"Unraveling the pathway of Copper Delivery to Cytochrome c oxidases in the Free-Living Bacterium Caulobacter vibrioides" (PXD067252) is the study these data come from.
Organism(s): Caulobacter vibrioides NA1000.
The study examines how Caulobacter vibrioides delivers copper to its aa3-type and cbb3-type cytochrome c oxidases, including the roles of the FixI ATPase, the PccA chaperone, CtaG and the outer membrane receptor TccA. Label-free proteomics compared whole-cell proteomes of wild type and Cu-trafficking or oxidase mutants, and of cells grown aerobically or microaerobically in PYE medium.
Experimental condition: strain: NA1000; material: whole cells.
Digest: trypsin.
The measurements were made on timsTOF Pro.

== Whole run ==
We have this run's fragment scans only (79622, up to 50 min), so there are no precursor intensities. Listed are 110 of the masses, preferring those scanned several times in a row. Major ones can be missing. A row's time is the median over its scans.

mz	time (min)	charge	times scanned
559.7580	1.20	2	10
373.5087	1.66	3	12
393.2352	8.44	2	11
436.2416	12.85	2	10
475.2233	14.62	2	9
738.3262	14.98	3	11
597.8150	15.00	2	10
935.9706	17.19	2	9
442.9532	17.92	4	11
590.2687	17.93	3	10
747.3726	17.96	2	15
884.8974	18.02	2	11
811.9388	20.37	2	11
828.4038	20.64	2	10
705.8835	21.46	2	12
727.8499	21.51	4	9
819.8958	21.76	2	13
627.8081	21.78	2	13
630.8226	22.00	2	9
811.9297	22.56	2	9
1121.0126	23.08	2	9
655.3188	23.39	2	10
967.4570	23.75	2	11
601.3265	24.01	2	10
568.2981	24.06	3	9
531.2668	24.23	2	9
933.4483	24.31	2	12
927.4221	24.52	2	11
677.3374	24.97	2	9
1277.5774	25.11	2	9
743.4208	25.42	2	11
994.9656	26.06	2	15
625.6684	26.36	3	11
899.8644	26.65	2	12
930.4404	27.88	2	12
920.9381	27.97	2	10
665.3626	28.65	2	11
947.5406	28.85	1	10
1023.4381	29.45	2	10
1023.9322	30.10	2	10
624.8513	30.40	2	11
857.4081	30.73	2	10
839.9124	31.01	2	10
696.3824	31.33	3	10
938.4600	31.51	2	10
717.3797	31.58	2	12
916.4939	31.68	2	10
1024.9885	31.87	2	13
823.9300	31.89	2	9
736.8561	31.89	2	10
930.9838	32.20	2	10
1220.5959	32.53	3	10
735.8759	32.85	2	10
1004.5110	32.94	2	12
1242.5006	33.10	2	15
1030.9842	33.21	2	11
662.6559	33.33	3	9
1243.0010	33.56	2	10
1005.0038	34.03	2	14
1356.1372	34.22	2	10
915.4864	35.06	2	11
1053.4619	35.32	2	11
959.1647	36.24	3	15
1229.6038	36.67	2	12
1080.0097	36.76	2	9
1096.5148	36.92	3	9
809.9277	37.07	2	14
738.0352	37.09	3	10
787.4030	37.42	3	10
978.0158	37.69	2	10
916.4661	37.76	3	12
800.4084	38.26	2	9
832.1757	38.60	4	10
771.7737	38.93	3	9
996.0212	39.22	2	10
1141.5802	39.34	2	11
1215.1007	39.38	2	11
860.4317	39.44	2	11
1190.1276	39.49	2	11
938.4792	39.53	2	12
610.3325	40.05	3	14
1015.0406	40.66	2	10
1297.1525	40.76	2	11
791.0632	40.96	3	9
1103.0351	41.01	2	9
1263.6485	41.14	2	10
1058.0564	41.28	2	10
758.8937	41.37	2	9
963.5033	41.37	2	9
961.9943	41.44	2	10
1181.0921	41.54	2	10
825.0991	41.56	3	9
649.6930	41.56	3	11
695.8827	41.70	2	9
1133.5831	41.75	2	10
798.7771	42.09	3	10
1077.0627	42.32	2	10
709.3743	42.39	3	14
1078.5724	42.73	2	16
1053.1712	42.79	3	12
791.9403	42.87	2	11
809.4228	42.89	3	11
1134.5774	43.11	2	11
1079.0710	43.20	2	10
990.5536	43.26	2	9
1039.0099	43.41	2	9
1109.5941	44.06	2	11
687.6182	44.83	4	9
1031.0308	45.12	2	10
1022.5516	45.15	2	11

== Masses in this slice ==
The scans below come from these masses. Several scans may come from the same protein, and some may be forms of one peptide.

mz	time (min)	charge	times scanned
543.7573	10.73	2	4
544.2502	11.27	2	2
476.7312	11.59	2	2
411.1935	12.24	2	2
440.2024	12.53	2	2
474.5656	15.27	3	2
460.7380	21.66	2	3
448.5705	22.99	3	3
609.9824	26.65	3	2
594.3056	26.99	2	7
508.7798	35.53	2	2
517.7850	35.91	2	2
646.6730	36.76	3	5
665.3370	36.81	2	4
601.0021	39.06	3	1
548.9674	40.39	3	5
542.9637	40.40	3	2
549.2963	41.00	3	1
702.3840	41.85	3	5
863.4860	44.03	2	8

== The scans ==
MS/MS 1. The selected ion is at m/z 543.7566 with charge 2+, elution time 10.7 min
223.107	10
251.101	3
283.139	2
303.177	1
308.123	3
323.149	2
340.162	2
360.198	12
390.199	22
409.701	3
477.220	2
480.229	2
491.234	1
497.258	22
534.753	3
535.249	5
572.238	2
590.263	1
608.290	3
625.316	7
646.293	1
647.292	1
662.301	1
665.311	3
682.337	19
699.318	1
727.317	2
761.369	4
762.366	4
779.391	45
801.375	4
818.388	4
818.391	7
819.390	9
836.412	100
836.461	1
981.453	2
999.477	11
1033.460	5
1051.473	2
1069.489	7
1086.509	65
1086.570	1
Possible peptides:
* SYGPGQHGQR (confident)
Fragment annotation: 836.41 is y8, 1086.51 is precursor, 779.39 is y7, 497.26 is y4, 390.20 is y7++, 682.34 is y6, 360.20 is y3, 999.48 is y9, 223.11 is a2, 819.39 is y8-NH3, 625.32 is y5, 535.25 is precursor-NH3++, 762.37 is y7-NH3, 308.12 is b3, 665.31 is y6-NH3, 534.75 is precursor-H2O++, 608.29 is y5-NH3, 251.10 is b2, 283.14 is PGQ internal, 477.22 is PGQHG internal, 340.16 is GPGQ internal, 727.32 is b7, 480.23 is y4-NH3, 323.15 is GQH internal, 303.18 is y2, 699.32 is a7

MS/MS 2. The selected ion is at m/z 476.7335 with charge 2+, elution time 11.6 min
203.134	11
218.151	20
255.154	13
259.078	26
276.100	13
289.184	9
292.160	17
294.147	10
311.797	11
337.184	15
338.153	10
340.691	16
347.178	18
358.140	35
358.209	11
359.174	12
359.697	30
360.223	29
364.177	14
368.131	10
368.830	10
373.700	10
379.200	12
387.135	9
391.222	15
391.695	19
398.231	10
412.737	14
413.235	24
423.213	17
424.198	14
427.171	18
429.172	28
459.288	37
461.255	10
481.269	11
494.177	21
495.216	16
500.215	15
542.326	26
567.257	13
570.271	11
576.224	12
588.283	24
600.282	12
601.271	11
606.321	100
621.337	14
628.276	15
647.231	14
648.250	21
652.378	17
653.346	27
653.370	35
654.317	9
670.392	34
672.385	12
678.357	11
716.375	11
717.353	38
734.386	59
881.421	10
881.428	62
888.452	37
Possible peptides:
* AM(+15.99)QM(+15.99)VAAAK (confident)
Fragment annotation: 606.32 is y6, 734.39 is y7, 717.35 is y7-NH3, 459.29 is y5, 360.22 is y4, 542.33 is y6-CH4SO, 494.18 is b4, 218.15 is y2, 576.22 is b5-NH3, 600.28 is b6-CH4SO, 881.42 is y8, 289.18 is y3

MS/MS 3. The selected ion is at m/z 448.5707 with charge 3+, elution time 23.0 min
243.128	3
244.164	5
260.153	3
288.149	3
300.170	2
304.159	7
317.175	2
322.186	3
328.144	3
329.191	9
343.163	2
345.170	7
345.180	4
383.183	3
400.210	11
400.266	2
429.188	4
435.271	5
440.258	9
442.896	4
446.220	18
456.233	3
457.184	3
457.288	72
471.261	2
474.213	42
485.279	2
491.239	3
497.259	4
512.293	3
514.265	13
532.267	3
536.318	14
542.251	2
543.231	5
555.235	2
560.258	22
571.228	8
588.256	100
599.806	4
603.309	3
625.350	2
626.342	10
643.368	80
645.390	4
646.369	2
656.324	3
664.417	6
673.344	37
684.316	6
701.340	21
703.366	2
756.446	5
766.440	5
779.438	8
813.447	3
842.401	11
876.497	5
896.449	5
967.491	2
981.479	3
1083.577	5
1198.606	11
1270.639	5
Possible peptides:
* RMGENLWGRPK (confident)
Fragment annotation: 588.26 is b5, 643.37 is y5, 457.29 is y4, 474.21 is b4, 673.34 is a6, 560.26 is a5, 701.34 is b6, 446.22 is a4, 400.21 is WGR internal, 626.34 is y5-NH3, 440.26 is y4-NH3, 571.23 is b5-NH3, 345.17 is b3, 684.32 is b6-NH3, 756.45 is y6, 244.16 is y2, 442.90 is precursor-NH3+++, 497.26 is WGRP internal, 457.18 is b4-NH3, 322.19 is y5++, 288.15 is b2, 260.15 is a2, 328.14 is b3-NH3, 300.17 is LW internal, 400.27 is y3, 317.18 is a3

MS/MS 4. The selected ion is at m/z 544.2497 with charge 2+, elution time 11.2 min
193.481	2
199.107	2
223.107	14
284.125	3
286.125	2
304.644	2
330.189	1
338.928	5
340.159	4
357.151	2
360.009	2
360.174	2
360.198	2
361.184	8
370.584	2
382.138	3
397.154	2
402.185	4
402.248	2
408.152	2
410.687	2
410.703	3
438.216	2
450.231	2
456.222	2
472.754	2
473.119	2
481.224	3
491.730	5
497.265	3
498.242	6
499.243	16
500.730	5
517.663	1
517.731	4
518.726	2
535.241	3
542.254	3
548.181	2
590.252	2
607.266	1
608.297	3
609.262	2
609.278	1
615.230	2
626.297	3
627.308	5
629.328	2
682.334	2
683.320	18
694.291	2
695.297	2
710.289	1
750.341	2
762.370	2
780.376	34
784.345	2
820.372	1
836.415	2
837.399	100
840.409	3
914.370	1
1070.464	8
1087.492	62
Relative to scan 1, this peptide measures about 0.99 Da heavier. Moved by the same mass: scan 1's y3 to 361.18, y4 to 498.24, y5 to 626.30, y6 to 683.32, y7 to 780.38.
Possible peptides:
* SYGPGQHGQ(+0.98)R (confident)
Fragment annotation: 837.40 is y8, 1087.49 is precursor, 780.38 is y7, 683.32 is y6, 223.11 is a2, 361.18 is y3, 498.24 is y4, 500.73 is y9++, 340.16 is GPGQ internal, 481.22 is y4-NH3, 535.24 is precursor-H2O++, 626.30 is y5, 590.25 is b6, 784.35 is b8, 410.69 is y8-NH3++, 609.28 is y5-NH3, 710.29 is b7-NH3, 820.37 is y8-NH3

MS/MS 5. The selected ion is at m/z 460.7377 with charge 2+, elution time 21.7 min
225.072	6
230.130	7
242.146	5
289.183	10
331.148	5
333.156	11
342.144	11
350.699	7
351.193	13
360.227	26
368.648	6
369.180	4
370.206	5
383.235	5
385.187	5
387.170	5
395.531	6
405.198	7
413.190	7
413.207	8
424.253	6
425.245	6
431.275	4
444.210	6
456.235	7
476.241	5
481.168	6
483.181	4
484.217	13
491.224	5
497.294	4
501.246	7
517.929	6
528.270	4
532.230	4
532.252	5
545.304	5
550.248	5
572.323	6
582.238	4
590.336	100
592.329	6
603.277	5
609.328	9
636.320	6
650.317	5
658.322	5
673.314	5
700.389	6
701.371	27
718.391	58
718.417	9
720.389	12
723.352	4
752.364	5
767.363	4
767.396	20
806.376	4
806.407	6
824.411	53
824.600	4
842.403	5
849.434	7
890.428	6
Relative to scan 2, the neutral mass is about 31.99 Da lighter. Recurring here: that scan's y3 and y4. Shifted by that mass: that scan's y8 to 849.43.
Possible peptides:
* AMQMVAAAK (confident)
Fragment annotation: 590.34 is y6, 718.39 is y7, 701.37 is y7-NH3, 360.23 is y4, 351.19 is y7-NH3++, 289.18 is y3, 849.43 is y8, 331.15 is b3

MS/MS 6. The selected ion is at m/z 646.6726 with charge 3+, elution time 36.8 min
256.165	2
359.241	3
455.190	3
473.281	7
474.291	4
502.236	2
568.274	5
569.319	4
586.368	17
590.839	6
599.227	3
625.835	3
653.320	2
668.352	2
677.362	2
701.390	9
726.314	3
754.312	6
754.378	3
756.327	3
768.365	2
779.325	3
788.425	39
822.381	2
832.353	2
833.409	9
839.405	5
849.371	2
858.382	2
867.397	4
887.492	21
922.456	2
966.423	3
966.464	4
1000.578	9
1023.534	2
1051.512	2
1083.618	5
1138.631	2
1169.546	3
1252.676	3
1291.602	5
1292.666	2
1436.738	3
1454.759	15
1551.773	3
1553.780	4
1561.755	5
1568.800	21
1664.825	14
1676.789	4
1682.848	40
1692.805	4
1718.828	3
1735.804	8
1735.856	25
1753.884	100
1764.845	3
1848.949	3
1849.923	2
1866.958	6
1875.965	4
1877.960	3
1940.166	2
Possible peptides:
* ALANNTTDHLVSDINALR (confident)
Fragment annotation: 1753.88 is y16, 1682.85 is y15, 788.43 is y7, 1735.86 is y16-H2O, 1568.80 is y14, 887.49 is y8, 586.37 is y5, 1454.76 is y13, 1664.83 is y15-H2O, 701.39 is y6, 1000.58 is y9, 833.41 is y15-NH3++, 473.28 is y4, 1866.96 is y17, 1561.76 is b15-H2O, 568.27 is b6-NH3, 569.32 is y10++, 455.19 is TTDH internal, 1436.74 is y13-H2O, 1551.77 is y14-NH3, 1848.95 is y17-H2O, 1252.68 is y11, 359.24 is y3, 1849.92 is y17-NH3, 256.17 is b3, 668.35 is y12-H2O++, 677.36 is y12++, 1051.51 is b10

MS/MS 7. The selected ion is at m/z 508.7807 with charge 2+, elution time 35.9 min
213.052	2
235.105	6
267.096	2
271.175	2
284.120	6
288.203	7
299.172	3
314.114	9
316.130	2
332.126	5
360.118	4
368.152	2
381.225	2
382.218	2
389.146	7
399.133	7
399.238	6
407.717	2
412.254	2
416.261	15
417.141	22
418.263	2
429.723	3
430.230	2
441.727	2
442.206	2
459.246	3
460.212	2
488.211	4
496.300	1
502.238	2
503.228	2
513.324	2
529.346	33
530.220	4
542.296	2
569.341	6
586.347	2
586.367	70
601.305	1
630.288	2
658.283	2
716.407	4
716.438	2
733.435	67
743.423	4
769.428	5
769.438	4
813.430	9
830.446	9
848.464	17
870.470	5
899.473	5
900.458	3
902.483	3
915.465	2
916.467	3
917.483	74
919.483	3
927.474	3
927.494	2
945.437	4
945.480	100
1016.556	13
Possible peptides:
* VS(-18.01)DFGLQLR (likely)
* VSD(-18.01)FGLQLR (unlikely)
The site of the modification is ambiguous.
Fragment annotation for the first candidate: 917.48 is y8, 586.37 is y5, 733.44 is y6, 529.35 is y4, 848.46 is y7, 416.26 is y3, 1016.56 is precursor, 830.45 is y7-H2O, 314.11 is S(-18.01)DF-H2O internal, 389.15 is S(-18.01)DFG internal, 288.20 is y2, 284.12 is b3, 569.34 is y5-NH3, 399.24 is y3-NH3, 332.13 is S(-18.01)DF internal, 899.47 is y8-H2O, 716.41 is y6-NH3, 488.21 is b5, 299.17 is GLQ internal, 459.25 is y8++, 900.46 is y8-NH3, 271.18 is y2-NH3, 412.25 is GLQL internal, 601.31 is b6

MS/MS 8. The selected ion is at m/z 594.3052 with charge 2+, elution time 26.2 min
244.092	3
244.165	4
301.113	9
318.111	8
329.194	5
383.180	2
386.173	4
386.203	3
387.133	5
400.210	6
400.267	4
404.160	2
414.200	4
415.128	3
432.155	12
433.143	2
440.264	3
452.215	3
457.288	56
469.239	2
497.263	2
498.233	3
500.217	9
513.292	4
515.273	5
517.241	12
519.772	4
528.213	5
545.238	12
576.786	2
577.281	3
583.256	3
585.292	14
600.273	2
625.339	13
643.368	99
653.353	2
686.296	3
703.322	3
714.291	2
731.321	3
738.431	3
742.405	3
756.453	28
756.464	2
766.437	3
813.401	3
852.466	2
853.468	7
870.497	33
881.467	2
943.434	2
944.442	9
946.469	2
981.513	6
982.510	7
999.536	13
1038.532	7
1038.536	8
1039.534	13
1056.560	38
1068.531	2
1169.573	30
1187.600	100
Relative to scan 3, this peptide measures about 156.09 Da lighter. Shared peaks include scan 3's y2, y3, y4, y5 and y6. Moved by the same mass: that scan's b4 to 318.11 (b3 here), b5 to 432.16 (b4 here), b6 to 545.24 (b5 here).
Possible peptides:
* MGENLWGRPK (confident)
Fragment annotation: 1187.60 is precursor, 643.37 is y5, 457.29 is y4, 1056.56 is y9, 870.50 is y7, 756.45 is y6, 585.29 is precursor-H2O++, 1039.53 is y9-NH3, 999.54 is y8, 545.24 is b5, 432.16 is b4, 517.24 is a5, 301.11 is GEN internal, 944.44 is b8, 318.11 is b3, 853.47 is y7-NH3, 982.51 is y8-NH3, 400.21 is WGR internal, 528.21 is b5-NH3, 414.20 is GENL internal, 513.29 is LWGR internal, 244.17 is y2, 400.27 is y3, 731.32 is b6, 415.13 is b4-NH3, 440.26 is y4-NH3, 703.32 is a6, 244.09 is EN internal, 404.16 is a4, 714.29 is b6-NH3, 497.26 is WGRP internal

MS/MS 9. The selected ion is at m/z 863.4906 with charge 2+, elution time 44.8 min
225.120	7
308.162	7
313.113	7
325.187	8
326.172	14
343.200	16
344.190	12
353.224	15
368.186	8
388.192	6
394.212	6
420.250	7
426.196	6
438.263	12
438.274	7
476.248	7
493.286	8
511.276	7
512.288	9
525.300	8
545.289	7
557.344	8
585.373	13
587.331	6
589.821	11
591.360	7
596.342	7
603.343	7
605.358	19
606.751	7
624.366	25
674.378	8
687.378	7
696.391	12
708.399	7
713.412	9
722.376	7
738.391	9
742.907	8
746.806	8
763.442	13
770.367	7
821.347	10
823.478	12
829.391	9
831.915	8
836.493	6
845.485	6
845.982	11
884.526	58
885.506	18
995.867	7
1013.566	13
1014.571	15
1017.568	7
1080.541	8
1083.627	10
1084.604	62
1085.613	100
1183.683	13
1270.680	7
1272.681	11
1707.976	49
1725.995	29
Possible peptides:
* QLTLSVAQ(+0.98)PIADVITR (probable)
Fragment annotation: 1084.60 is y10, 884.53 is y8, 624.37 is b6-H2O, 343.20 is b3, 1014.57 is y9 iso1, 326.17 is b3-NH3, 1013.57 is y9, 1183.68 is y11, 696.39 is b7-NH3, 713.41 is b7, 325.19 is b3-H2O, 674.38 is y6, 525.30 is b5-H2O, 742.91 is y14++, 1270.68 is y12, 225.12 is b2-NH3, 603.34 is y5, 438.27 is b4-H2O

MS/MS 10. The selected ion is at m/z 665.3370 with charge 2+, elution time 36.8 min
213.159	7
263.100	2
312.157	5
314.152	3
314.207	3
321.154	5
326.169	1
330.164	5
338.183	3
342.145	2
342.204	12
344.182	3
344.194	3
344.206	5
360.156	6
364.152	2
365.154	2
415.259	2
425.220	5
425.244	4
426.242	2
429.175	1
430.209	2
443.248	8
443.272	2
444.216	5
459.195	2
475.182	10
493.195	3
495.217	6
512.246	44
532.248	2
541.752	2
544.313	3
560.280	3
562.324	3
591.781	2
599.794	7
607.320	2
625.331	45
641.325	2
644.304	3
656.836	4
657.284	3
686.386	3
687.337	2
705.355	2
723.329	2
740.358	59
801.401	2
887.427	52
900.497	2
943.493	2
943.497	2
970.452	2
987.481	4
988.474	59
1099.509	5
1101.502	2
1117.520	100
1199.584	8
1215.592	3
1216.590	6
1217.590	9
Possible peptides:
* IVETFDLSSYR (confident)
Fragment annotation: 1117.52 is y9, 740.36 is y6, 988.47 is y8, 887.43 is y7, 625.33 is y5, 512.25 is y4, 342.20 is b3, 1217.59 is y10 iso1, 443.25 is b4, 599.79 is y10-H2O++, 213.16 is b2, 1216.59 is y10, 495.22 is y4-NH3, 425.22 is y3, 1099.51 is y9-H2O, 444.22 is y7++, 312.16 is VET-H2O internal, 321.15 is y2-NH3, 330.16 is VET internal, 656.84 is precursor-NH3++, 425.24 is b4-H2O, 314.21 is a3, 338.18 is y2, 493.20 is ETFD internal, 607.32 is y5-H2O, 970.45 is y8-H2O, 723.33 is y6-NH3, 364.15 is TFD internal, 705.36 is b6, 687.34 is b6-H2O, 415.26 is a4

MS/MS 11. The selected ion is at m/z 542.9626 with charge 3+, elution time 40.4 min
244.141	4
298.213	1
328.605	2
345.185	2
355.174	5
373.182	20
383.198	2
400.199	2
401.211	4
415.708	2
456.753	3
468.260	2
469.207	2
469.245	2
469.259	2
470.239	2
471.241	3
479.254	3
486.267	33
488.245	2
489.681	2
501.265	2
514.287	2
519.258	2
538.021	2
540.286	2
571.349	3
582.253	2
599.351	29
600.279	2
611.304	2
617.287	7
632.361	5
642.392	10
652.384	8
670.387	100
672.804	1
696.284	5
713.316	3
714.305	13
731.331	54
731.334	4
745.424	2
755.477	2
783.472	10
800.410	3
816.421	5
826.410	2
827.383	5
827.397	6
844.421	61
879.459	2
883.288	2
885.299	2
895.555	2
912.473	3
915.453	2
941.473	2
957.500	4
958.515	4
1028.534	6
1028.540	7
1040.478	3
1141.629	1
Possible peptides:
* KGNTSENLIALLES(-18.01)R (probable)
Fragment annotation: 670.39 is y6, 844.42 is b8, 731.33 is b7, 486.27 is y4, 599.35 is y5, 373.18 is y3, 714.31 is b7-NH3, 783.47 is y7, 652.38 is y6-H2O, 1028.54 is b10, 617.29 is b6, 355.17 is y3-H2O, 827.38 is b8-NH3, 816.42 is a8, 244.14 is y2, 401.21 is b4, 957.50 is b9, 713.32 is b7-H2O, 479.25 is b9++, 826.41 is b8-H2O, 470.24 is b5-H2O, 488.25 is b5, 468.26 is y4-H2O, 469.25 is y4-NH3, 1141.63 is b11, 298.21 is LIA internal

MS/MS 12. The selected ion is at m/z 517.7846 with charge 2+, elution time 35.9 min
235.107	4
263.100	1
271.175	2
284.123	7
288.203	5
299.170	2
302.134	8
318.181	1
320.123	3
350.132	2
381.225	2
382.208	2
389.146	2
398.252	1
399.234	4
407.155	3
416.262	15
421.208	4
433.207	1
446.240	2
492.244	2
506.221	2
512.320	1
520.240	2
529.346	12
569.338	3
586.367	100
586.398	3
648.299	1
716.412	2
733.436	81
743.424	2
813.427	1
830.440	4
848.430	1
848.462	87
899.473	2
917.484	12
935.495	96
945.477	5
Possible peptides:
* VSDFGLQLR (confident)
Fragment annotation: 586.37 is y5, 935.50 is y8, 848.46 is y7, 733.44 is y6, 416.26 is y3, 529.35 is y4, 917.48 is y8-H2O, 302.13 is b3, 284.12 is b3-H2O, 288.20 is y2, 235.11 is DF-CO internal, 399.23 is y3-NH3, 320.12 is DFG internal, 569.34 is y5-NH3, 407.16 is SDFG internal, 716.41 is y6-NH3, 299.17 is GLQ internal, 350.13 is SDF internal, 271.18 is y2-NH3, 506.22 is b5, 446.24 is FGLQ internal, 263.10 is DF internal, 433.21 is DFGL internal, 318.18 is FGL internal, 512.32 is y4-NH3, 398.25 is y3-H2O

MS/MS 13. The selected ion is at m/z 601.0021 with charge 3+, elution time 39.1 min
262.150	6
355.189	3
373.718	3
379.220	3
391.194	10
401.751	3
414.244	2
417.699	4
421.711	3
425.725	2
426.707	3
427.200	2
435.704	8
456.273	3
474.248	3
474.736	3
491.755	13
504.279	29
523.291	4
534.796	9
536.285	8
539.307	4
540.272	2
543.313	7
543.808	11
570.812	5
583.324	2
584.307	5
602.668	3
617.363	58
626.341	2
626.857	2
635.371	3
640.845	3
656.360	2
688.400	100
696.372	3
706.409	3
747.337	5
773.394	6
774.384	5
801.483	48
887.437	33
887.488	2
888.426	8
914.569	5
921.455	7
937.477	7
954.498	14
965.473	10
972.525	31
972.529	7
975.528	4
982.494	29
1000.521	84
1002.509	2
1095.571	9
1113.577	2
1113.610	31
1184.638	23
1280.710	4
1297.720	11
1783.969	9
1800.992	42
Possible peptides:
* RKGNTSENLIALLESR (confident)
Fragment annotation: 688.40 is y6, 1000.52 is b9, 617.36 is y5, 801.48 is y7, 1800.99 is precursor, 887.44 is b8, 1113.61 is b10, 972.53 is a9, 504.28 is y4, 982.49 is b9-H2O, 1184.64 is b11, 491.76 is b9-H2O++, 1297.72 is b12, 391.19 is y3, 435.70 is b8-NH3++, 262.15 is y2, 773.39 is b7, 584.31 is b11-NH3++, 914.57 is y8, 570.81 is y10-NH3++, 1280.71 is b12-NH3, 539.31 is b5-H2O, 640.85 is b12-NH3++, 456.27 is b4, 626.34 is b6-H2O

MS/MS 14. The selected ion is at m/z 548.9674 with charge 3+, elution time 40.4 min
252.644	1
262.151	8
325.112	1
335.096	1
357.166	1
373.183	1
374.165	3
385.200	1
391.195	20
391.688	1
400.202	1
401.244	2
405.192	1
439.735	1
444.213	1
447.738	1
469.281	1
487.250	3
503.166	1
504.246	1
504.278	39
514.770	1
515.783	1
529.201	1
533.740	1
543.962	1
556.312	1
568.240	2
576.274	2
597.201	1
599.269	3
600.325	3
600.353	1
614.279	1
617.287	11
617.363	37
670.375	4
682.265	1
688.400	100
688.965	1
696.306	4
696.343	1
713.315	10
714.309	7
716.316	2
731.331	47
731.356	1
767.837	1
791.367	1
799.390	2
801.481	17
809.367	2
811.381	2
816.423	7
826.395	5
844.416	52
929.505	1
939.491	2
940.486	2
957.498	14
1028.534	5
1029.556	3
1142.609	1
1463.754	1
Against scan 11, the neutral mass is about 18.01 Da heavier. Recurring here: that scan's b6, b7, b8, b9 and b10. Moved by the same mass: that scan's y2 to 262.15, y3 to 391.20, y4 to 504.28, y5 to 617.36, y6 to 688.40.
Possible peptides:
* KGNTSENLIALLESR (confident)
Fragment annotation: 688.40 is y6, 844.42 is b8, 731.33 is b7, 504.28 is y4, 617.36 is y5, 391.20 is y3, 801.48 is y7, 957.50 is b9, 617.29 is b6, 713.32 is b7-H2O, 262.15 is y2, 816.42 is a8, 714.31 is b7-NH3, 826.40 is b8-H2O, 1028.53 is b10, 374.17 is y3-NH3, 487.25 is y4-NH3, 401.24 is y7++, 939.49 is b9-H2O, 373.18 is y3-H2O, 357.17 is b7-H2O++, 514.77 is b10++, 252.64 is y4++, 929.51 is a9

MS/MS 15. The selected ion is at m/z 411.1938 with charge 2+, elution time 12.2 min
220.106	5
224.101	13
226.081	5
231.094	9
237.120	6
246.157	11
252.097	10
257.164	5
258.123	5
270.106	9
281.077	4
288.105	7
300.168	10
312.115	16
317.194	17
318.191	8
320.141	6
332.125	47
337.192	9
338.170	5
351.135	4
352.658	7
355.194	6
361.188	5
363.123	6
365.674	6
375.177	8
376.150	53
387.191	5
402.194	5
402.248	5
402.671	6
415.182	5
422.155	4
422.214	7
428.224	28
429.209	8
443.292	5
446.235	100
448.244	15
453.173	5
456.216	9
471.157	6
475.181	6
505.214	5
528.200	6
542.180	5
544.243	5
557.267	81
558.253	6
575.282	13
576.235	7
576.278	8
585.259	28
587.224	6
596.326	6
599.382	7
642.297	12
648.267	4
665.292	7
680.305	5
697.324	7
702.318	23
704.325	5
Possible peptides:
* T(-18.01)YEEAAR (probable)
Fragment annotation: 446.24 is y4, 557.27 is y5-H2O, 376.15 is b3, 428.22 is y4-H2O, 317.19 is y3, 575.28 is y5, 246.16 is y2, 300.17 is y3-NH3, 429.21 is y4-NH3, 576.24 is b5, 558.25 is y5-NH3, 402.19 is precursor-H2O++, 422.16 is YEE internal

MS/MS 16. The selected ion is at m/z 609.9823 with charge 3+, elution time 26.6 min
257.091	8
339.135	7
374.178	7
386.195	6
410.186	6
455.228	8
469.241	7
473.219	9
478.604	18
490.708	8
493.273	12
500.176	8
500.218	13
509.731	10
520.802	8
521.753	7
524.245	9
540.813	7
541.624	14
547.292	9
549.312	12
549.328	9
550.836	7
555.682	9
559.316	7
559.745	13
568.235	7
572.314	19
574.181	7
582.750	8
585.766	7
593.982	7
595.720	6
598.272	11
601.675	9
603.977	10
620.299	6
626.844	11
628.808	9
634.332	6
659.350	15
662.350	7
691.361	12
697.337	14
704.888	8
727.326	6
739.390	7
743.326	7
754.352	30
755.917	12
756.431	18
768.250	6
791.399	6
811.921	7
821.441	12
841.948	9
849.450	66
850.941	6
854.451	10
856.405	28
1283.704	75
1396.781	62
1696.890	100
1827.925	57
Against scan 8, the neutral mass is about 640.33 Da heavier. Shifted by that mass: that scan's y5 to 1283.70 (y11 here), y6 to 1396.78 (y12 here), y9 to 1696.89 (y15 here).
Possible peptides:
* MGENLWGRPKSPVNSR (confident)
Fragment annotation: 1696.89 is y15, 1283.70 is y11, 1396.78 is y12, 1827.93 is precursor, 572.31 is y5, 659.35 is y6, 755.92 is y13++, 549.31 is y10++, 603.98 is precursor-H2O+++, 547.29 is y14+++, 628.81 is b11++, 520.80 is y9++, 811.92 is y14-NH3++, 620.30 is b11-NH3++

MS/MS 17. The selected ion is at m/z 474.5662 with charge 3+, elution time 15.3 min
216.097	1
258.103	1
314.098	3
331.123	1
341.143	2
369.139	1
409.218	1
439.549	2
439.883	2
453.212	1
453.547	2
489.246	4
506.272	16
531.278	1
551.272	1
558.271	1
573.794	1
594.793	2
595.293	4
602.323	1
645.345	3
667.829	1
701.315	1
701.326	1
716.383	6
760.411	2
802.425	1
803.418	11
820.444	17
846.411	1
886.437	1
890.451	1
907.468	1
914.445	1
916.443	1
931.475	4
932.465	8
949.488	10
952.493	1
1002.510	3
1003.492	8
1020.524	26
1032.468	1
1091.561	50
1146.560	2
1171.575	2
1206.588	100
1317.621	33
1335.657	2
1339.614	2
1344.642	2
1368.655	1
Possible peptides:
* SQDAAESARPYAR (confident)
Fragment annotation: 1206.59 is y11, 1091.56 is y10, 1317.62 is y12-NH3, 1020.52 is y9, 820.44 is y7, 506.27 is y4, 803.42 is y7-NH3, 949.49 is y8, 1003.49 is y9-NH3, 932.47 is y8-NH3, 716.38 is y6-NH3, 489.25 is y4-NH3, 931.48 is y8-H2O, 645.35 is y5-NH3, 314.10 is b3-NH3, 1002.51 is y9-H2O, 594.79 is y11-H2O++, 667.83 is y12++, 802.43 is y7-H2O, 216.10 is b2, 331.12 is b3, 409.22 is y3

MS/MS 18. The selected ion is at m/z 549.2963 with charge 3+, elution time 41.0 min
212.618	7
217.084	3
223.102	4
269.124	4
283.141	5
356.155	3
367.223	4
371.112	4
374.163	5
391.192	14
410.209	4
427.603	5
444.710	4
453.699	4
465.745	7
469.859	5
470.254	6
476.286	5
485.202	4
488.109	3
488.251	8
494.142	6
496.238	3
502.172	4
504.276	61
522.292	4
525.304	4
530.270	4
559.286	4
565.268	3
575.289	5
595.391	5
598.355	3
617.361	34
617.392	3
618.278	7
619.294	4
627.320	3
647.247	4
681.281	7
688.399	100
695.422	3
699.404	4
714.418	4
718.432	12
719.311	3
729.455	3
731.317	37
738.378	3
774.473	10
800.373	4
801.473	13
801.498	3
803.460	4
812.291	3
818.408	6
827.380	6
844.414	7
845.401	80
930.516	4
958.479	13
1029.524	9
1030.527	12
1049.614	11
Against scan 14, the neutral mass is about 0.99 Da heavier. Shared peaks include that scan's y3, y4, y5, y6 and y7. Shifted by that mass: scan 14's b8 to 845.40, b9 to 958.48, b10 to 1029.52.
Possible peptides:
* KGNTSEN(+0.98)LIALLESR (possible)
* KGN(+0.98)TSENLIALLESR (unlikely)
The site of the modification is ambiguous.
Fragment annotation for the first candidate: 688.40 is y6, 845.40 is b8, 504.28 is y4, 617.36 is y5, 391.19 is y3, 801.47 is y7, 958.48 is b9, 1029.52 is b10, 488.25 is b5, 827.38 is b8-H2O, 283.14 is b3-NH3, 374.16 is y3-NH3, 217.08 is SE internal

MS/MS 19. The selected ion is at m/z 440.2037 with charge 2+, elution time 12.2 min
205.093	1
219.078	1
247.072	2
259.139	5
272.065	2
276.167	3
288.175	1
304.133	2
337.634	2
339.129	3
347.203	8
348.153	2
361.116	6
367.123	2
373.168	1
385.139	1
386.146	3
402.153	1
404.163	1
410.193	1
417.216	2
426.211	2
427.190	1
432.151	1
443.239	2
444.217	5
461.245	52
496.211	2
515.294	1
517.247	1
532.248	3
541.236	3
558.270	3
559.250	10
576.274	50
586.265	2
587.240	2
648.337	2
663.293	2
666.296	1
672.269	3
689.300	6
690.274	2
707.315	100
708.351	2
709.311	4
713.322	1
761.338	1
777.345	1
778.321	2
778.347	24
Possible peptides:
* TAMDNATR (confident)
Fragment annotation: 707.32 is y6, 461.25 is y4, 576.27 is y5, 778.35 is y7, 559.25 is y5-NH3, 347.20 is y3, 689.30 is y6-H2O, 361.12 is MDN internal, 444.22 is y4-NH3, 259.14 is y2-NH3, 276.17 is y2, 247.07 is MD internal, 304.13 is b3, 443.24 is y4-H2O, 219.08 is MD-CO internal

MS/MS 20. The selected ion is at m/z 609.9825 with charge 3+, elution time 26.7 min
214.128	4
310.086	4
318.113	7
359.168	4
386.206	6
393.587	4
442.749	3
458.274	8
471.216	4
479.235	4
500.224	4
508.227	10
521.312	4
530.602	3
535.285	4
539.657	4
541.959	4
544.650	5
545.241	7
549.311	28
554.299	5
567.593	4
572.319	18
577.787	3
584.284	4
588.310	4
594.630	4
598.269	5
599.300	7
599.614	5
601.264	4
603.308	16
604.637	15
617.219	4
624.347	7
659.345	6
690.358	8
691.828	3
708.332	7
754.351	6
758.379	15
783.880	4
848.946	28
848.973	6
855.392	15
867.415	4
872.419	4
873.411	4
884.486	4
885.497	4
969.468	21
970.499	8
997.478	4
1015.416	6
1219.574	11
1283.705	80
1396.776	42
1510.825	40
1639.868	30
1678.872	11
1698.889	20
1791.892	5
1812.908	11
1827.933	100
The same precursor as scan 16 and at about the same time. Recurring here: that scan's y5, y6, y10++, y11 and y12.
Possible peptides:
* MGENLWGRPKSPVNSR (confident)
Fragment annotation: 1827.93 is precursor, 1283.71 is y11, 1396.78 is y12, 1510.83 is y13, 1639.87 is y14, 549.31 is y10++, 848.95 is y15++, 572.32 is y5, 1678.87 is y15-H2O, 545.24 is b5, 318.11 is b3, 659.35 is y6, 554.30 is y5-H2O, 359.17 is y3-NH3, 885.50 is y8 iso1, 884.49 is y8, 214.13 is GR internal, 442.75 is y8++

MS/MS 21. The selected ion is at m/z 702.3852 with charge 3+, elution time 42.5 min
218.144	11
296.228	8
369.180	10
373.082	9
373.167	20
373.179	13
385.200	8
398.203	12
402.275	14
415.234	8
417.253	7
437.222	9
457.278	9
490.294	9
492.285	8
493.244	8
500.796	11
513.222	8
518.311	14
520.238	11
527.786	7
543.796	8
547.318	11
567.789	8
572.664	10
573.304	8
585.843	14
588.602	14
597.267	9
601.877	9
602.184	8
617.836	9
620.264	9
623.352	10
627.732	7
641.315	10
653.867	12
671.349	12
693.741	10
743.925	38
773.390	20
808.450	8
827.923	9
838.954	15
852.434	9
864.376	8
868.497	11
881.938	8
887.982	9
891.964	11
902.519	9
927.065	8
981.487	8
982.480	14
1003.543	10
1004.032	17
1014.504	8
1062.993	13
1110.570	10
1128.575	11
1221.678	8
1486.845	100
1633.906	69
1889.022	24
Possible peptides: none found

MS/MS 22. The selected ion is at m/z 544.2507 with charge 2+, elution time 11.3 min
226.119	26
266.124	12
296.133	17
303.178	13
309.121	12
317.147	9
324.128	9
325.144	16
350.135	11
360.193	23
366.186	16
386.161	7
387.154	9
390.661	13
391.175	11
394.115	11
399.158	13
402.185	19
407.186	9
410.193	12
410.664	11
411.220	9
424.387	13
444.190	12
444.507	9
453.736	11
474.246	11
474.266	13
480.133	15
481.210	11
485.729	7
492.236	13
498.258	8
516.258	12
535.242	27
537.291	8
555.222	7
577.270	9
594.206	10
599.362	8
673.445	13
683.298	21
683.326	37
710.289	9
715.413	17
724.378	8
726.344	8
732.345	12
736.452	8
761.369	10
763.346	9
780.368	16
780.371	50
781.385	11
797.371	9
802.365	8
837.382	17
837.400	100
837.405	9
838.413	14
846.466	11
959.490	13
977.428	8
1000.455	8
Same precursor as scan 4 and at about the same time. A modification may sit on another residue here, which would move the fragments between the two sites. Recurring here: scan 4's y6, y7 and y8.
Possible peptides:
* SYGPGQ(+0.98)HGQR (probable)
Fragment annotation: 837.40 is y8, 780.37 is y7, 683.33 is y6, 535.24 is precursor-H2O++, 360.19 is y3, 303.18 is y2, 444.19 is b5-H2O, 763.35 is y7-NH3, 324.13 is GQ(+0.98)H internal, 710.29 is b7-H2O, 1000.46 is y9

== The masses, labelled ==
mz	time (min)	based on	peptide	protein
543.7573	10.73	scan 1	SYGPGQHGQR	rpsD
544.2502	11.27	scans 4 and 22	SYGPGQHGQ(+0.98)R	rpsD
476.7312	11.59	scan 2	AM(+15.99)QM(+15.99)VAAAK	atpG
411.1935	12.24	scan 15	T(-18.01)YEEAAR	rpsD
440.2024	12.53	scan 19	TAMDNATR	atpG
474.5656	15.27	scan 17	SQDAAESARPYAR	atpG
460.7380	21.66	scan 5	AMQMVAAAK	atpG
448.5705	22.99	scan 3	RMGENLWGRPK	rpsD
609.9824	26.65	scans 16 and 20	MGENLWGRPKSPVNSR	rpsD
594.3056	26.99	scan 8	MGENLWGRPK	rpsD
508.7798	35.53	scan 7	VS(-18.01)DFGLQLR (site uncertain)	rpsD
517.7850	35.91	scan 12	VSDFGLQLR	rpsD
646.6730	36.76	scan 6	ALANNTTDHLVSDINALR	Proline iminopeptidase (A0A0H3C8E6)
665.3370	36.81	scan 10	IVETFDLSSYR	atpG
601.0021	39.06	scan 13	RKGNTSENLIALLESR	rpsD
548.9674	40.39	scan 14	KGNTSENLIALLESR	rpsD
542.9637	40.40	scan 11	KGNTSENLIALLES(-18.01)R	rpsD
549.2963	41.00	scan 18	KGNTSEN(+0.98)LIALLESR (site uncertain)	rpsD
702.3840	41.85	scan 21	unassigned	-
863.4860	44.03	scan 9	QLTLSVAQ(+0.98)PIADVITR	atpG

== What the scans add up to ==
- Scans 1, 3, 4, 7, 8, 11, 12, 13, 14, 15, 16, 18, 20 and 22: 8 peptides of Small ribosomal subunit protein uS4 (rpsD, B8H053). These scans cover residues 14-40, 45-53 and 73-95 of its 205 residues.
- Scans 2, 5, 9, 10, 17 and 19: 5 peptides of ATP synthase gamma chain (atpG, B8H5I1). These scans cover residues 23-31, 35-47, 136-162 and 249-256 of its 291 residues.